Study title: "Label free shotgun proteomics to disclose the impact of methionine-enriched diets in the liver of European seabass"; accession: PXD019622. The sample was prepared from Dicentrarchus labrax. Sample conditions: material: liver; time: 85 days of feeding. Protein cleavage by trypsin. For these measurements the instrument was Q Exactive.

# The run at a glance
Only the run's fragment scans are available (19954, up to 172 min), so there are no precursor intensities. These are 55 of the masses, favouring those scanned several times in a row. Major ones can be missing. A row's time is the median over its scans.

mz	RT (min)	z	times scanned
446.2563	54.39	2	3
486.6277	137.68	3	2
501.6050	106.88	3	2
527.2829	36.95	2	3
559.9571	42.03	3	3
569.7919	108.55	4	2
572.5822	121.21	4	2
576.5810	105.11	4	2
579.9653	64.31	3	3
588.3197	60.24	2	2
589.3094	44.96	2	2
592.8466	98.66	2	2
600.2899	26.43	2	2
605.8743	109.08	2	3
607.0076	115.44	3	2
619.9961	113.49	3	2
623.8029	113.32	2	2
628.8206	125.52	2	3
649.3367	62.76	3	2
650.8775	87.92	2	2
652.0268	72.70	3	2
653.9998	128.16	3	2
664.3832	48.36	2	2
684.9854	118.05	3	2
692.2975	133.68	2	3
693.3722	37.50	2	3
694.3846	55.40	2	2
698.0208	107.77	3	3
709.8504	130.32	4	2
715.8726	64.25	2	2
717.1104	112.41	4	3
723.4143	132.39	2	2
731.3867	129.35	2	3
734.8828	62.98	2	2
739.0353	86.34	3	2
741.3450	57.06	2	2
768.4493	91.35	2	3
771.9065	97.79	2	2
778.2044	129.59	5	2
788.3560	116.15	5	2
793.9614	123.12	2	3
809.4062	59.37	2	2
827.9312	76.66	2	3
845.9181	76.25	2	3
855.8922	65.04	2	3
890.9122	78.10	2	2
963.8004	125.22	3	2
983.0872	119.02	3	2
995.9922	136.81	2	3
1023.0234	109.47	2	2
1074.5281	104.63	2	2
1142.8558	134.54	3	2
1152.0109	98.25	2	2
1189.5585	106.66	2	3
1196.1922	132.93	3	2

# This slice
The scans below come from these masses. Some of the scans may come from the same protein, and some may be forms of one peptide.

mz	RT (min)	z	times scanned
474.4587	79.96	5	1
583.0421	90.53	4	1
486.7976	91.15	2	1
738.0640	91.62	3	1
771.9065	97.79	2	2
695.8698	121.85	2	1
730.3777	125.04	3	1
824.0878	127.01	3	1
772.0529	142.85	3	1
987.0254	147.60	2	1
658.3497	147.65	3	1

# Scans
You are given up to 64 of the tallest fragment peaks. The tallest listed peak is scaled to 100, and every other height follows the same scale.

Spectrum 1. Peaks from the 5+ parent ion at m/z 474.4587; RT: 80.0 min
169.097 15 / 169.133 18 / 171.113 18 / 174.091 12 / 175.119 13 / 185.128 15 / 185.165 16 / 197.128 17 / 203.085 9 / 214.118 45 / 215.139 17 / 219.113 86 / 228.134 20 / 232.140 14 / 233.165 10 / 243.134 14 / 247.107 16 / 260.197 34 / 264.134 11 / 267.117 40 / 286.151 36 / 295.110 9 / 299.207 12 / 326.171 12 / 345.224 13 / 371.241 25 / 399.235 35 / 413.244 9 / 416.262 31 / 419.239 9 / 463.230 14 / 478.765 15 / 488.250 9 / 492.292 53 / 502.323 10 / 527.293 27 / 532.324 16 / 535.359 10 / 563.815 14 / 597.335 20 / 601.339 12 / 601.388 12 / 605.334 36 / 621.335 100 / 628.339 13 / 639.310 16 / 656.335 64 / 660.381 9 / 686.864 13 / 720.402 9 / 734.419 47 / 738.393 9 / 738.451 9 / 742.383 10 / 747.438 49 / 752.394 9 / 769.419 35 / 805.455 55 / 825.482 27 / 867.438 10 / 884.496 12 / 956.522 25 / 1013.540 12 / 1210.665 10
Ranked matches:
- RELQELVQYPVEHPDKFLK, probability 99%
Source protein: Transitional endoplasmic reticulum ATPase (vcp, A0A8C4HW56)
Interpreted peaks:
169.097 15 <n/a> / 169.133 18 <n/a> / 171.113 18 <n/a> / 174.091 12 <n/a> / 175.119 13 <n/a> / 185.128 15 <n/a> / 185.165 16 <n/a> / 197.128 17 <n/a> / 203.085 9 <n/a> / 214.118 45 <n/a> / 215.139 17 <n/a> / 219.113 86 <n/a> / 228.134 20 <n/a> / 232.140 14 <n/a> / 233.165 10 <n/a> / 243.134 14 <n/a> / 247.107 16 <n/a> / 260.197 34 <y2> / 264.134 11 <n/a> / 267.117 40 <n/a> / 286.151 36 <b2> / 295.110 9 <n/a> / 299.207 12 <n/a> / 326.171 12 <int PVE> / 345.224 13 <n/a> / 371.241 25 <a3> / 399.235 35 <b3> / 413.244 9 <n/a> / 416.262 31 <n/a> / 419.239 9 <n/a> / 463.230 14 <int PVEH> / 478.765 15 <n/a> / 488.250 9 <int VQYP> / 492.292 53 <n/a> / 502.323 10 <n/a> / 527.293 27 <b4> / 532.324 16 <n/a> / 535.359 10 <y4> / 563.815 14 <n/a> / 597.335 20 <n/a> / 601.339 12 <n/a> / 601.388 12 <n/a> / 605.334 36 <y10^2> / 621.335 100 <n/a> / 628.339 13 <a5> / 639.310 16 <b5-17> / 656.335 64 <b5> / 660.381 9 <n/a> / 686.864 13 <y11^2> / 720.402 9 <n/a> / 734.419 47 <n/a> / 738.393 9 <n/a> / 738.451 9 <n/a> / 742.383 10 <y12-17^2> / 747.438 49 <y6> / 752.394 9 <b6-17> / 769.419 35 <b6> / 805.455 55 <n/a> / 825.482 27 <n/a> / 867.438 10 <n/a> / 884.496 12 <y7> / 956.522 25 <n/a> / 1013.540 12 <y8> / 1210.665 10 <n/a>
Probable co-eluting peptide: AAALEFLGR, 2+, precursor 474.27. Ions: 175.119 -> y1, 214.118 -> b3, 232.140 -> y2, 345.224 -> y3, 492.292 -> y4, 621.335 -> y5, 734.419 -> y6, 805.455 -> y7

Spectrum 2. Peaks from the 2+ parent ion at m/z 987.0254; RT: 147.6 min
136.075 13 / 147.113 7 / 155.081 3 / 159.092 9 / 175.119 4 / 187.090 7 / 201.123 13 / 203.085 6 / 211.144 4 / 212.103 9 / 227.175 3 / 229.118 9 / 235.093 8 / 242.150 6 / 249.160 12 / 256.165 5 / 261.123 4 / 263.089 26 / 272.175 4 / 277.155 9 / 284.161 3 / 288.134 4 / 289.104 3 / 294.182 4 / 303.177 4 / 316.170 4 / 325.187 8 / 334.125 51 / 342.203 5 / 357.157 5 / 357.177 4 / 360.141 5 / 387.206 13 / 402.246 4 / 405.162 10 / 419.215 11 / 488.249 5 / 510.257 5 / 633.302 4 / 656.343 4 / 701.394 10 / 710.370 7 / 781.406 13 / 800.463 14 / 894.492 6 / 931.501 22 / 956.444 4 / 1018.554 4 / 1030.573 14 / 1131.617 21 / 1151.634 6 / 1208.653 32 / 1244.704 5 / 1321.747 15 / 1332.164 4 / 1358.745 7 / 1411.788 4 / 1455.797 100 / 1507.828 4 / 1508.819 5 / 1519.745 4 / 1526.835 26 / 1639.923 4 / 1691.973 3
Ranked matches:
- MMAIAPNLTVMVGELVGAR, probability 99%
Source protein: Nucleolar protein 58 (nop58, A0A8C4H7H3)
Interpreted peaks:
136.075 13 <n/a> / 147.113 7 <n/a> / 155.081 3 <n/a> / 159.092 9 <n/a> / 175.119 4 <y1> / 187.090 7 <n/a> / 201.123 13 <int TV> / 203.085 6 <int MA> / 211.144 4 <n/a> / 212.103 9 <int PN> / 227.175 3 <n/a> / 229.118 9 <n/a> / 235.093 8 <a2> / 242.150 6 <n/a> / 249.160 12 <n/a> / 256.165 5 <int AIA> / 261.123 4 <n/a> / 263.089 26 <b2> / 272.175 4 <n/a> / 277.155 9 <n/a> / 284.161 3 <n/a> / 288.134 4 <n/a> / 289.104 3 <n/a> / 294.182 4 <n/a> / 303.177 4 <y3> / 316.170 4 <int MAI> / 325.187 8 <int PNL> / 334.125 51 <b3> / 342.203 5 <int ELV> / 357.157 5 <n/a> / 357.177 4 <n/a> / 360.141 5 <n/a> / 387.206 13 <int MAIA> / 402.246 4 <y4> / 405.162 10 <n/a> / 419.215 11 <n/a> / 488.249 5 <n/a> / 510.257 5 <n/a> / 633.302 4 <n/a> / 656.343 4 <int PNLTVM> / 701.394 10 <y7> / 710.370 7 <n/a> / 781.406 13 <n/a> / 800.463 14 <y8> / 894.492 6 <n/a> / 931.501 22 <y9> / 956.444 4 <n/a> / 1018.554 4 <n/a> / 1030.573 14 <y10> / 1131.617 21 <y11> / 1151.634 6 <n/a> / 1208.653 32 <n/a> / 1244.704 5 <y12> / 1321.747 15 <n/a> / 1332.164 4 <n/a> / 1358.745 7 <y13> / 1411.788 4 <n/a> / 1455.797 100 <y14> / 1507.828 4 <n/a> / 1508.819 5 <y15-18> / 1519.745 4 <n/a> / 1526.835 26 <y15> / 1639.923 4 <y16> / 1691.973 3 <n/a>

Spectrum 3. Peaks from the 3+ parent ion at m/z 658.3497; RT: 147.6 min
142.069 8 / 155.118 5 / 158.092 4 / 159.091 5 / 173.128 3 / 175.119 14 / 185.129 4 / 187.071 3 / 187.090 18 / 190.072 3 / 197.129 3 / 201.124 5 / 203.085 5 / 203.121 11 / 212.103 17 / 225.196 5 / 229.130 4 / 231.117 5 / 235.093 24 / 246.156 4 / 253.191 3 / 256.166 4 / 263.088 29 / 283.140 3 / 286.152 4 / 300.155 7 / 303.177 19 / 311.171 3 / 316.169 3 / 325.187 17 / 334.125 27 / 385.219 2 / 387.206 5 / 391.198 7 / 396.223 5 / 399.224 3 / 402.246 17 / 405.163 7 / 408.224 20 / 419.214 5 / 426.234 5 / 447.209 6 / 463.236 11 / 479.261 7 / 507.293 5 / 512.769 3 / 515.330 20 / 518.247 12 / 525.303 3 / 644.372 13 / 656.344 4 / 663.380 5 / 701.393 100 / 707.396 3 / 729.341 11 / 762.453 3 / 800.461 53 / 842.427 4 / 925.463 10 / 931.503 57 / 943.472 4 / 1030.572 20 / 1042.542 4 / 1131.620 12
The same neutral mass as scan 2, in a different charge state and at about the same time. Recurring here: scan 2's y1, y3, y4, y7, y8, y9, y10 and y11.
Ranked matches:
- MMAIAPNLTVMVGELVGAR, probability 99%
Source protein: Nucleolar protein 58 (nop58, A0A8C4H7H3)
Interpreted peaks:
142.069 8 <n/a> / 155.118 5 <n/a> / 158.092 4 <y1-17> / 159.091 5 <n/a> / 173.128 3 <int TV-28> / 175.119 14 <y1> / 185.129 4 <int AI> / 187.071 3 <int GE> / 187.090 18 <n/a> / 190.072 3 <n/a> / 197.129 3 <n/a> / 201.124 5 <int TV> / 203.085 5 <int MA> / 203.121 11 <int VM-28> / 212.103 17 <int PN> / 225.196 5 <n/a> / 229.130 4 <y2-17> / 231.117 5 <int VM> / 235.093 24 <a2> / 246.156 4 <y2> / 253.191 3 <n/a> / 256.166 4 <int AIA> / 263.088 29 <b2> / 283.140 3 <int APN> / 286.152 4 <y3-17> / 300.155 7 <int GEL> / 303.177 19 <y3> / 311.171 3 <n/a> / 316.169 3 <int MAI> / 325.187 17 <int PNL> / 334.125 27 <b3> / 385.219 2 <y4-17> / 387.206 5 <int MAIA> / 391.198 7 <n/a> / 396.223 5 <int IAPN> / 399.224 3 <int VGEL> / 402.246 17 <y4> / 405.163 7 <n/a> / 408.224 20 <n/a> / 419.214 5 <a4> / 426.234 5 <int PNLT> / 447.209 6 <b4> / 463.236 11 <n/a> / 479.261 7 <n/a> / 507.293 5 <n/a> / 512.769 3 <n/a> / 515.330 20 <y5> / 518.247 12 <b5> / 525.303 3 <int PNLTV> / 644.372 13 <y6> / 656.344 4 <int PNLTVM> / 663.380 5 <n/a> / 701.393 100 <y7> / 707.396 3 <n/a> / 729.341 11 <b7> / 762.453 3 <n/a> / 800.461 53 <y8> / 842.427 4 <b8> / 925.463 10 <b9-18> / 931.503 57 <y9> / 943.472 4 <b9> / 1030.572 20 <y10> / 1042.542 4 <b10> / 1131.620 12 <y11>

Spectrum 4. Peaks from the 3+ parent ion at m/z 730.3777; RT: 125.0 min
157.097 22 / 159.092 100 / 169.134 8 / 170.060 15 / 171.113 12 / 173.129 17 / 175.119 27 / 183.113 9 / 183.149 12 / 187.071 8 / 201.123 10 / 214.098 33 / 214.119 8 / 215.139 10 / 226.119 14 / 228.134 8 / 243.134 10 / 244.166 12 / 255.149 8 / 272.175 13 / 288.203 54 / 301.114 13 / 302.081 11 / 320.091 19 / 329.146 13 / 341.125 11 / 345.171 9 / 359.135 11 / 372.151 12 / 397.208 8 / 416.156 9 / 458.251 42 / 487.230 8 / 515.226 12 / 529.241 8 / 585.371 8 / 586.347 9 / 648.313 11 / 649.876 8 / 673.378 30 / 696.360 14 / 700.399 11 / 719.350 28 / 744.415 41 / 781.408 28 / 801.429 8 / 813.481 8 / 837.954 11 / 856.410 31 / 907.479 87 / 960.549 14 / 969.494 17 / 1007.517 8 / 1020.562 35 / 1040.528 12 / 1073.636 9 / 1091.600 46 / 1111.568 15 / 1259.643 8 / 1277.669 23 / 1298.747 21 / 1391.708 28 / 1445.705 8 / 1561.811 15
Ranked matches:
- GVGDWLGINGEAIYASKPWR, probability 99%
Source protein: Alpha-L-fucosidase (LOC127357702, A0A8C4H0D8)
Interpreted peaks:
157.097 22 <b2> / 159.092 100 <imm W> / 169.134 8 <n/a> / 170.060 15 <n/a> / 171.113 12 <int LG> / 173.129 17 <n/a> / 175.119 27 <y1> / 183.113 9 <n/a> / 183.149 12 <n/a> / 187.071 8 <int GE> / 201.123 10 <n/a> / 214.098 33 <n/a> / 214.119 8 <b3> / 215.139 10 <n/a> / 226.119 14 <n/a> / 228.134 8 <int IN> / 243.134 10 <n/a> / 244.166 12 <n/a> / 255.149 8 <n/a> / 272.175 13 <n/a> / 288.203 54 <n/a> / 301.114 13 <int NGE> / 302.081 11 <n/a> / 320.091 19 <n/a> / 329.146 13 <b4> / 341.125 11 <n/a> / 345.171 9 <n/a> / 359.135 11 <int GDW> / 372.151 12 <int NGEA> / 397.208 8 <n/a> / 416.156 9 <n/a> / 458.251 42 <y3> / 487.230 8 <a5> / 515.226 12 <b5> / 529.241 8 <n/a> / 585.371 8 <n/a> / 586.347 9 <y4> / 648.313 11 <n/a> / 649.876 8 <n/a> / 673.378 30 <y5> / 696.360 14 <y12^2> / 700.399 11 <n/a> / 719.350 28 <n/a> / 744.415 41 <y6> / 781.408 28 <y14^2> / 801.429 8 <n/a> / 813.481 8 <n/a> / 837.954 11 <y15^2> / 856.410 31 <n/a> / 907.479 87 <y7> / 960.549 14 <n/a> / 969.494 17 <n/a> / 1007.517 8 <n/a> / 1020.562 35 <y8> / 1040.528 12 <n/a> / 1073.636 9 <n/a> / 1091.600 46 <y9> / 1111.568 15 <n/a> / 1259.643 8 <y11-18> / 1277.669 23 <y11> / 1298.747 21 <n/a> / 1391.708 28 <y12> / 1445.705 8 <b14> / 1561.811 15 <y14>

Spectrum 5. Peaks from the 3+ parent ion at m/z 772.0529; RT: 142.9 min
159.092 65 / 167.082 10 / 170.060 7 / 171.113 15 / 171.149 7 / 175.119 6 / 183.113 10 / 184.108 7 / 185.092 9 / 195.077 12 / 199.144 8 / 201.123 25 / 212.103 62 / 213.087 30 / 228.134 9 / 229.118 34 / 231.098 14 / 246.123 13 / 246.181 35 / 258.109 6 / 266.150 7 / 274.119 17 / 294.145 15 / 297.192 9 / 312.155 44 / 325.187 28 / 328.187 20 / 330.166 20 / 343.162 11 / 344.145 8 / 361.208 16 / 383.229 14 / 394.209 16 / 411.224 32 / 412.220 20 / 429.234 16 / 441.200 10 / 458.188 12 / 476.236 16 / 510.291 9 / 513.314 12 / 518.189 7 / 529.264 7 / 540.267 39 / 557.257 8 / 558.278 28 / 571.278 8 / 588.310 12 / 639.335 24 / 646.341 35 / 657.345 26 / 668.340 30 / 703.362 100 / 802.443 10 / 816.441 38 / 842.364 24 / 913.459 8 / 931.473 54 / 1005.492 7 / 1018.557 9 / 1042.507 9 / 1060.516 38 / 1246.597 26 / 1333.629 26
Ranked matches:
- ETVVEVPNISWEDIGGLDDVK, probability 99%
Source protein: Transitional endoplasmic reticulum ATPase (vcp, A0A8C4HW56)
Interpreted peaks:
159.092 65 <imm W> / 167.082 10 <n/a> / 170.060 7 <n/a> / 171.113 15 <int IG> / 171.149 7 <int VV-28> / 175.119 6 <n/a> / 183.113 10 <int TV-18> / 184.108 7 <int PN-28> / 185.092 9 <n/a> / 195.077 12 <n/a> / 199.144 8 <int VV> / 201.123 25 <int TV> / 212.103 62 <int PN> / 213.087 30 <b2-18> / 228.134 9 <int NI> / 229.118 34 <int VE> / 231.098 14 <b2> / 246.123 13 <int SW-28> / 246.181 35 <y2> / 258.109 6 <n/a> / 266.150 7 <n/a> / 274.119 17 <int SW> / 294.145 15 <n/a> / 297.192 9 <n/a> / 312.155 44 <b3-18> / 325.187 28 <int PNI> / 328.187 20 <int VVE> / 330.166 20 <b3> / 343.162 11 <int DIGG> / 344.145 8 <int LDD> / 361.208 16 <y3> / 383.229 14 <n/a> / 394.209 16 <n/a> / 411.224 32 <b4-18> / 412.220 20 <int PNIS> / 429.234 16 <b4> / 441.200 10 <n/a> / 458.188 12 <n/a> / 476.236 16 <y4> / 510.291 9 <n/a> / 513.314 12 <n/a> / 518.189 7 <int SWED> / 529.264 7 <n/a> / 540.267 39 <b5-18> / 557.257 8 <n/a> / 558.278 28 <b5> / 571.278 8 <n/a> / 588.310 12 <n/a> / 639.335 24 <b6-18> / 646.341 35 <y6> / 657.345 26 <b6> / 668.340 30 <n/a> / 703.362 100 <y7> / 802.443 10 <n/a> / 816.441 38 <y8> / 842.364 24 <n/a> / 913.459 8 <y9-18> / 931.473 54 <y9> / 1005.492 7 <n/a> / 1018.557 9 <n/a> / 1042.507 9 <y10-18> / 1060.516 38 <y10> / 1246.597 26 <y11> / 1333.629 26 <y12>

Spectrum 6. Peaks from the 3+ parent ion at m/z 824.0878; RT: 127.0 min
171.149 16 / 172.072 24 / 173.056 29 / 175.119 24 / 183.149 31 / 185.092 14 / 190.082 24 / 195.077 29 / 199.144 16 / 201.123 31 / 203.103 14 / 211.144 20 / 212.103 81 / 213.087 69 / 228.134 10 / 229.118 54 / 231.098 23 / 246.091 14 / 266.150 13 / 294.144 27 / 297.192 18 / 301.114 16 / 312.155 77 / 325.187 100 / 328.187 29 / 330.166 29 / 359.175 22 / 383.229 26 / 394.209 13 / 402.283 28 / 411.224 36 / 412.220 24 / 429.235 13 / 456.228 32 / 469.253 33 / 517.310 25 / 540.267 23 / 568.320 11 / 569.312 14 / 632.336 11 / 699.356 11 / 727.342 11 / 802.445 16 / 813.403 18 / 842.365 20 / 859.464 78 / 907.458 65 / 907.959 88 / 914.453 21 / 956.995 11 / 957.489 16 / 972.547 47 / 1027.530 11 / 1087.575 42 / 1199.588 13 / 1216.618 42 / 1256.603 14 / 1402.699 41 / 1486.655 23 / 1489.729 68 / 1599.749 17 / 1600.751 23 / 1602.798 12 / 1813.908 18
Relative to scan 5, this peptide measures about 156.10 Da heavier. Shared peaks include scan 5's b2, b3 and b4. Moved by the same mass: that scan's y2 to 402.283 (y3 here), y3 to 517.310 (y4 here), y4 to 632.336 (y5 here), y6 to 802.445 (y7 here), y7 to 859.464 (y8 here).
Ranked matches:
- ETVVEVPNISWEDIGGLDDVKR, probability 99%
Source protein: Transitional endoplasmic reticulum ATPase (vcp, A0A8C4HW56)
Interpreted peaks:
171.149 16 <int VV-28> / 172.072 24 <n/a> / 173.056 29 <n/a> / 175.119 24 <y1> / 183.149 31 <n/a> / 185.092 14 <n/a> / 190.082 24 <n/a> / 195.077 29 <n/a> / 199.144 16 <int VV> / 201.123 31 <int TV> / 203.103 14 <a2> / 211.144 20 <n/a> / 212.103 81 <int PN> / 213.087 69 <b2-18> / 228.134 10 <int NI> / 229.118 54 <int VE> / 231.098 23 <b2> / 246.091 14 <n/a> / 266.150 13 <n/a> / 294.144 27 <n/a> / 297.192 18 <n/a> / 301.114 16 <n/a> / 312.155 77 <b3-18> / 325.187 100 <int PNI> / 328.187 29 <int VVE> / 330.166 29 <b3> / 359.175 22 <n/a> / 383.229 26 <n/a> / 394.209 13 <n/a> / 402.283 28 <y3> / 411.224 36 <b4-18> / 412.220 24 <int PNIS> / 429.235 13 <b4> / 456.228 32 <n/a> / 469.253 33 <n/a> / 517.310 25 <y4> / 540.267 23 <b5-18> / 568.320 11 <n/a> / 569.312 14 <n/a> / 632.336 11 <y5> / 699.356 11 <n/a> / 727.342 11 <int PNISWE> / 802.445 16 <y7> / 813.403 18 <n/a> / 842.365 20 <n/a> / 859.464 78 <y8> / 907.458 65 <y16^2> / 907.959 88 <y16^2 iso1> / 914.453 21 <n/a> / 956.995 11 <y17^2> / 957.489 16 <y17^2 iso1> / 972.547 47 <y9> / 1027.530 11 <n/a> / 1087.575 42 <y10> / 1199.588 13 <y11-17> / 1216.618 42 <y11> / 1256.603 14 <n/a> / 1402.699 41 <y12> / 1486.655 23 <n/a> / 1489.729 68 <y13> / 1599.749 17 <n/a> / 1600.751 23 <n/a> / 1602.798 12 <n/a> / 1813.908 18 <y16>

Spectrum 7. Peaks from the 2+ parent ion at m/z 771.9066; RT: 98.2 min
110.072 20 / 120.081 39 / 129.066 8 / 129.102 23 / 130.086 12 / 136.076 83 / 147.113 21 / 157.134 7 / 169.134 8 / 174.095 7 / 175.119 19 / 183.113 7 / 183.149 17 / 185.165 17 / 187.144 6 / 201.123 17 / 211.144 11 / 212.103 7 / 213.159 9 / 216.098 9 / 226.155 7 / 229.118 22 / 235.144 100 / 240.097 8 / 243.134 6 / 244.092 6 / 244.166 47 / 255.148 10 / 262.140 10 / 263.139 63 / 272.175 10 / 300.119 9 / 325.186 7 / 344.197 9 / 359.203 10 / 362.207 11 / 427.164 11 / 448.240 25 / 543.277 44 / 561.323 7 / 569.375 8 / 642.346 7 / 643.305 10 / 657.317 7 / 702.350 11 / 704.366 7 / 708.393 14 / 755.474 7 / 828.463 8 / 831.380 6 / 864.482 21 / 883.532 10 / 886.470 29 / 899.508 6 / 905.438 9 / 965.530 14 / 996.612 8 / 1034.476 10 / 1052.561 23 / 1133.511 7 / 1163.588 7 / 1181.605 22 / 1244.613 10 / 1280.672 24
Ranked matches:
- YVVESTGVFLSVDK, probability 99%
Source protein: Glyceraldehyde-3-phosphate dehydrogenase (gapdhs, A0A8C4DI57)
Interpreted peaks:
110.072 20 <n/a> / 120.081 39 <imm F> / 129.066 8 <n/a> / 129.102 23 <y1-18> / 130.086 12 <y1-17> / 136.076 83 <imm Y> / 147.113 21 <y1> / 157.134 7 <n/a> / 169.134 8 <n/a> / 174.095 7 <n/a> / 175.119 19 <n/a> / 183.113 7 <int LS-18> / 183.149 17 <n/a> / 185.165 17 <n/a> / 187.144 6 <n/a> / 201.123 17 <int LS> / 211.144 11 <n/a> / 212.103 7 <n/a> / 213.159 9 <n/a> / 216.098 9 <n/a> / 226.155 7 <n/a> / 229.118 22 <int VE> / 235.144 100 <a2> / 240.097 8 <n/a> / 243.134 6 <n/a> / 244.092 6 <n/a> / 244.166 47 <n/a> / 255.148 10 <n/a> / 262.140 10 <y2> / 263.139 63 <b2> / 272.175 10 <n/a> / 300.119 9 <n/a> / 325.186 7 <n/a> / 344.197 9 <b3-18> / 359.203 10 <n/a> / 362.207 11 <b3> / 427.164 11 <n/a> / 448.240 25 <y4> / 543.277 44 <n/a> / 561.323 7 <y5> / 569.375 8 <n/a> / 642.346 7 <n/a> / 643.305 10 <n/a> / 657.317 7 <n/a> / 702.350 11 <n/a> / 704.366 7 <n/a> / 708.393 14 <y6> / 755.474 7 <n/a> / 828.463 8 <n/a> / 831.380 6 <n/a> / 864.482 21 <y8> / 883.532 10 <n/a> / 886.470 29 <n/a> / 899.508 6 <n/a> / 905.438 9 <n/a> / 965.530 14 <y9> / 996.612 8 <n/a> / 1034.476 10 <n/a> / 1052.561 23 <y10> / 1133.511 7 <n/a> / 1163.588 7 <y11-18> / 1181.605 22 <y11> / 1244.613 10 <n/a> / 1280.672 24 <y12>

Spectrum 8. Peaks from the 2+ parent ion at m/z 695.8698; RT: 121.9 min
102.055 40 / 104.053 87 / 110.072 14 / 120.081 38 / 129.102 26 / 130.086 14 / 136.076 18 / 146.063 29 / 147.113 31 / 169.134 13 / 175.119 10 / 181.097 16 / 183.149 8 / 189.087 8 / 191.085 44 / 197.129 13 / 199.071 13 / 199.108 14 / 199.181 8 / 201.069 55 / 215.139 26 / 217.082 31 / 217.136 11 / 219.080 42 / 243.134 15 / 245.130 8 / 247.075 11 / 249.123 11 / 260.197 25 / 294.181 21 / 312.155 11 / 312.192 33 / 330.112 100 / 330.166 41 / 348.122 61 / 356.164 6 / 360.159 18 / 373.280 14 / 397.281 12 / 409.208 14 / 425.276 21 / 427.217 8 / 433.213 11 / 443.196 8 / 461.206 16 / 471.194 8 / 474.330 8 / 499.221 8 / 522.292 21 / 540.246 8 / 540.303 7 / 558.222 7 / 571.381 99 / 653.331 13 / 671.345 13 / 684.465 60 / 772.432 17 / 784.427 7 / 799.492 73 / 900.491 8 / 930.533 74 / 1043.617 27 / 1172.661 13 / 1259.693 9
Ranked matches:
- MSELMDLPTIIK, probability 99%
Source protein: Alpha-L-fucosidase (LOC127357702, A0A8C4H0D8)
Interpreted peaks:
102.055 40 <imm E> / 104.053 87 <imm M> / 110.072 14 <n/a> / 120.081 38 <n/a> / 129.102 26 <y1-18> / 130.086 14 <y1-17> / 136.076 18 <n/a> / 146.063 29 <n/a> / 147.113 31 <y1> / 169.134 13 <n/a> / 175.119 10 <n/a> / 181.097 16 <int PT-18> / 183.149 8 <n/a> / 189.087 8 <int SE-28> / 191.085 44 <a2> / 197.129 13 <int TI-18> / 199.071 13 <int SE-18> / 199.108 14 <int PT> / 199.181 8 <n/a> / 201.069 55 <b2-18> / 215.139 26 <int TI> / 217.082 31 <int SE> / 217.136 11 <int LM-28> / 219.080 42 <b2> / 243.134 15 <int EL> / 245.130 8 <int LM> / 247.075 11 <int MD> / 249.123 11 <n/a> / 260.197 25 <y2> / 294.181 21 <int LPT-18> / 312.155 11 <int SEL-18> / 312.192 33 <int LPT> / 330.112 100 <b3-18> / 330.166 41 <int SEL> / 348.122 61 <b3> / 356.164 6 <n/a> / 360.159 18 <int LMD> / 373.280 14 <y3> / 397.281 12 <n/a> / 409.208 14 <n/a> / 425.276 21 <int LPTI> / 427.217 8 <int DLPT> / 433.213 11 <a4> / 443.196 8 <b4-18> / 461.206 16 <b4> / 471.194 8 <n/a> / 474.330 8 <y4> / 499.221 8 <n/a> / 522.292 21 <n/a> / 540.246 8 <n/a> / 540.303 7 <n/a> / 558.222 7 <n/a> / 571.381 99 <y5> / 653.331 13 <n/a> / 671.345 13 <n/a> / 684.465 60 <y6> / 772.432 17 <n/a> / 784.427 7 <n/a> / 799.492 73 <y7> / 900.491 8 <n/a> / 930.533 74 <y8> / 1043.617 27 <y9> / 1172.661 13 <y10> / 1259.693 9 <y11>

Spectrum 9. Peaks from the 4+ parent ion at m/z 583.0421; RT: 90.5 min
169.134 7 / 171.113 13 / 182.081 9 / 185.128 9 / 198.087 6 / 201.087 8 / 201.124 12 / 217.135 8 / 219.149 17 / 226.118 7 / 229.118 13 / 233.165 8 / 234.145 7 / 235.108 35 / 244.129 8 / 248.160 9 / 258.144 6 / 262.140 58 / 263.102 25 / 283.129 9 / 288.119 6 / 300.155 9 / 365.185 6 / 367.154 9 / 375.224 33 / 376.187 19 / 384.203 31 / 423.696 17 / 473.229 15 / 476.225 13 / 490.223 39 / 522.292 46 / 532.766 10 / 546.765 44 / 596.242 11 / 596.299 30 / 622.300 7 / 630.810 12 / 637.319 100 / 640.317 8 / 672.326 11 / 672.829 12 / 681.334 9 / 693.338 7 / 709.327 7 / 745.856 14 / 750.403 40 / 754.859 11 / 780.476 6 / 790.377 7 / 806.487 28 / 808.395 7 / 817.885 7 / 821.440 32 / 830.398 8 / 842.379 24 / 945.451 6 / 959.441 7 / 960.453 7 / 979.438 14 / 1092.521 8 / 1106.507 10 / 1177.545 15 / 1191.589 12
Ranked matches:
- FVHSENQHLVSTEALDFLDK, probability 99%
Source protein: non-specific serine/threonine protein kinase (LOC127366556, A0A8P4GED5)
Interpreted peaks:
169.134 7 <n/a> / 171.113 13 <n/a> / 182.081 9 <n/a> / 185.128 9 <int AL> / 198.087 6 <n/a> / 201.087 8 <int EA> / 201.124 12 <int LD-28> / 217.135 8 <n/a> / 219.149 17 <a2> / 226.118 7 <n/a> / 229.118 13 <int LD> / 233.165 8 <n/a> / 234.145 7 <n/a> / 235.108 35 <int DF-28> / 244.129 8 <y2-18> / 248.160 9 <n/a> / 258.144 6 <n/a> / 262.140 58 <y2> / 263.102 25 <int DF> / 283.129 9 <n/a> / 288.119 6 <n/a> / 300.155 9 <int ALD> / 365.185 6 <n/a> / 367.154 9 <n/a> / 375.224 33 <y3> / 376.187 19 <int LDF> / 384.203 31 <b3> / 423.696 17 <n/a> / 473.229 15 <n/a> / 476.225 13 <n/a> / 490.223 39 <b8^2> / 522.292 46 <y4> / 532.766 10 <n/a> / 546.765 44 <b9^2> / 596.242 11 <n/a> / 596.299 30 <b10^2> / 622.300 7 <n/a> / 630.810 12 <b11-18^2> / 637.319 100 <y5> / 640.317 8 <n/a> / 672.326 11 <n/a> / 672.829 12 <n/a> / 681.334 9 <b12-18^2> / 693.338 7 <n/a> / 709.327 7 <n/a> / 745.856 14 <b13-18^2> / 750.403 40 <y6> / 754.859 11 <b13^2> / 780.476 6 <n/a> / 790.377 7 <b14^2> / 806.487 28 <n/a> / 808.395 7 <n/a> / 817.885 7 <n/a> / 821.440 32 <y7> / 830.398 8 <n/a> / 842.379 24 <b7> / 945.451 6 <n/a> / 959.441 7 <n/a> / 960.453 7 <n/a> / 979.438 14 <b8> / 1092.521 8 <b9> / 1106.507 10 <n/a> / 1177.545 15 <n/a> / 1191.589 12 <b10>

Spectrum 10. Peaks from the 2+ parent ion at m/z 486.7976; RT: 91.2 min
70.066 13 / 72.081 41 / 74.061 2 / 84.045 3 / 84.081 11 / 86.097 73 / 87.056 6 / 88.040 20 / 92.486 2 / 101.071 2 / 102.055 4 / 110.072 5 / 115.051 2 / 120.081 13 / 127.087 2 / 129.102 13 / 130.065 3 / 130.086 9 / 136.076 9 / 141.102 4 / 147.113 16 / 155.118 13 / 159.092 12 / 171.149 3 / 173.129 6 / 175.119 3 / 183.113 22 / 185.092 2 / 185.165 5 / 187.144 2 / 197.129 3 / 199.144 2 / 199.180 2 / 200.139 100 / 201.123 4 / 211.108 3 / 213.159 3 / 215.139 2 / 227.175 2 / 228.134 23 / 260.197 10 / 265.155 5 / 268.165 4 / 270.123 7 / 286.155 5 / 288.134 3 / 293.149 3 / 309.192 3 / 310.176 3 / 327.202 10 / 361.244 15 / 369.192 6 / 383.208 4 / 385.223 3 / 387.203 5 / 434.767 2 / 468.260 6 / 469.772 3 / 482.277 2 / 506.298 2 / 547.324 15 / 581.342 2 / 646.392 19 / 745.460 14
Ranked matches:
- NLVVWTIK, probability 99%
Source protein: AP-1 complex subunit mu-2 (ap1m2, A0A8C4EHK8)
Interpreted peaks:
70.066 13 <n/a> / 72.081 41 <imm V> / 74.061 2 <imm T> / 84.045 3 <n/a> / 84.081 11 <imm K-17> / 86.097 73 <imm L/I> / 87.056 6 <a1> / 88.040 20 <n/a> / 92.486 2 <n/a> / 101.071 2 <n/a> / 102.055 4 <n/a> / 110.072 5 <n/a> / 115.051 2 <n/a> / 120.081 13 <n/a> / 127.087 2 <n/a> / 129.102 13 <y1-18> / 130.065 3 <n/a> / 130.086 9 <y1-17> / 136.076 9 <n/a> / 141.102 4 <n/a> / 147.113 16 <y1> / 155.118 13 <n/a> / 159.092 12 <imm W> / 171.149 3 <int VV-28> / 173.129 6 <n/a> / 175.119 3 <n/a> / 183.113 22 <n/a> / 185.092 2 <n/a> / 185.165 5 <int LV-28> / 187.144 2 <int TI-28> / 197.129 3 <int TI-18> / 199.144 2 <int VV> / 199.180 2 <n/a> / 200.139 100 <a2> / 201.123 4 <n/a> / 211.108 3 <b2-17> / 213.159 3 <int LV> / 215.139 2 <int TI> / 227.175 2 <n/a> / 228.134 23 <b2> / 260.197 10 <y2> / 265.155 5 <n/a> / 268.165 4 <n/a> / 270.123 7 <int WT-18> / 286.155 5 <int VW> / 288.134 3 <int WT> / 293.149 3 <n/a> / 309.192 3 <b3-18> / 310.176 3 <b3-17> / 327.202 10 <b3> / 361.244 15 <y3> / 369.192 6 <int VWT-18> / 383.208 4 <n/a> / 385.223 3 <int VVW> / 387.203 5 <int VWT> / 434.767 2 <n/a> / 468.260 6 <n/a> / 469.772 3 <n/a> / 482.277 2 <n/a> / 506.298 2 <n/a> / 547.324 15 <y4> / 581.342 2 <n/a> / 646.392 19 <y5> / 745.460 14 <y6>

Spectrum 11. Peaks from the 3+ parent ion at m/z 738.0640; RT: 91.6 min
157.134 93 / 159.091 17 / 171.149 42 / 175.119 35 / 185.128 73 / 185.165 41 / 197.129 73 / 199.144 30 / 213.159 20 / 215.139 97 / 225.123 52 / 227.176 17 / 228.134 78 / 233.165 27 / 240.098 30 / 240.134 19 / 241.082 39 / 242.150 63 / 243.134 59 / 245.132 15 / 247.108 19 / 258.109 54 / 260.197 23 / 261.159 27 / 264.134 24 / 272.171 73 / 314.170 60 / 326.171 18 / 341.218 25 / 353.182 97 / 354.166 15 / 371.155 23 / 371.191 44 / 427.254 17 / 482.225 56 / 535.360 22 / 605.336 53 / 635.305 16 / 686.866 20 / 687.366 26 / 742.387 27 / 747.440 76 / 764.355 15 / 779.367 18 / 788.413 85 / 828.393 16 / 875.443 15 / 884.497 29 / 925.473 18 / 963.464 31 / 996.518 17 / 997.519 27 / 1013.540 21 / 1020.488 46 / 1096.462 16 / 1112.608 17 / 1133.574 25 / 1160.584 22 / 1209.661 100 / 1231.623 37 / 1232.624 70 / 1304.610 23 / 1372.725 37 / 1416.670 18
Compared with scan 1, this peptide measures about 156.09 Da lighter. The peaks in common include that scan's y2, y4, y6, y7, y8, y10^2 and y11^2.
Ranked matches:
- ELQELVQYPVEHPDKFLK, probability 90%
Source protein: Transitional endoplasmic reticulum ATPase (vcp, A0A8C4HW56)
Interpreted peaks:
157.134 93 <n/a> / 159.091 17 <n/a> / 171.149 42 <n/a> / 175.119 35 <n/a> / 185.128 73 <n/a> / 185.165 41 <n/a> / 197.129 73 <n/a> / 199.144 30 <n/a> / 213.159 20 <n/a> / 215.139 97 <a2> / 225.123 52 <b2-18> / 227.176 17 <n/a> / 228.134 78 <n/a> / 233.165 27 <n/a> / 240.098 30 <n/a> / 240.134 19 <n/a> / 241.082 39 <n/a> / 242.150 63 <n/a> / 243.134 59 <b2> / 245.132 15 <n/a> / 247.108 19 <n/a> / 258.109 54 <n/a> / 260.197 23 <y2> / 261.159 27 <n/a> / 264.134 24 <n/a> / 272.171 73 <n/a> / 314.170 60 <n/a> / 326.171 18 <int PVE> / 341.218 25 <int LVQ> / 353.182 97 <b3-18> / 354.166 15 <b3-17> / 371.155 23 <n/a> / 371.191 44 <b3> / 427.254 17 <n/a> / 482.225 56 <b4-18> / 535.360 22 <y4> / 605.336 53 <y10^2> / 635.305 16 <n/a> / 686.866 20 <y11^2> / 687.366 26 <y11^2 iso1> / 742.387 27 <y12-17^2> / 747.440 76 <y6> / 764.355 15 <n/a> / 779.367 18 <n/a> / 788.413 85 <n/a> / 828.393 16 <n/a> / 875.443 15 <n/a> / 884.497 29 <y7> / 925.473 18 <n/a> / 963.464 31 <n/a> / 996.518 17 <y8-17> / 997.519 27 <n/a> / 1013.540 21 <y8> / 1020.488 46 <n/a> / 1096.462 16 <n/a> / 1112.608 17 <y9> / 1133.574 25 <n/a> / 1160.584 22 <n/a> / 1209.661 100 <y10> / 1231.623 37 <n/a> / 1232.624 70 <n/a> / 1304.610 23 <n/a> / 1372.725 37 <y11> / 1416.670 18 <n/a>

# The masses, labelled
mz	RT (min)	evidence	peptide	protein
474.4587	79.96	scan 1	RELQELVQYPVEHPDKFLK	vcp
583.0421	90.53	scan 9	FVHSENQHLVSTEALDFLDK	non-specific serine/threonine protein kinase (A0A8P4GED5)
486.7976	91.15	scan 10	NLVVWTIK	ap1m2
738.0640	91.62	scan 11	ELQELVQYPVEHPDKFLK	vcp
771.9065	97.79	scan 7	YVVESTGVFLSVDK	gapdhs
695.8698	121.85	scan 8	MSELMDLPTIIK	Alpha-L-fucosidase (A0A8C4H0D8)
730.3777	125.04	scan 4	GVGDWLGINGEAIYASKPWR	Alpha-L-fucosidase (A0A8C4H0D8)
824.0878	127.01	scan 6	ETVVEVPNISWEDIGGLDDVKR	vcp
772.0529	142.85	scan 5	ETVVEVPNISWEDIGGLDDVK	vcp
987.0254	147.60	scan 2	MMAIAPNLTVMVGELVGAR	nop58
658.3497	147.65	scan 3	MMAIAPNLTVMVGELVGAR	nop58

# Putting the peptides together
- Scans 1, 5, 6 and 11: 4 peptides of Transitional endoplasmic reticulum ATPase (vcp, A0A8C4HW56). These scans cover residues 479-518 of its 819 residues.
- Scans 4 and 8: 2 peptides of Alpha-L-fucosidase (LOC127357702, A0A8C4H0D8). These scans cover residues 306-317 and 351-370 of its 458 residues.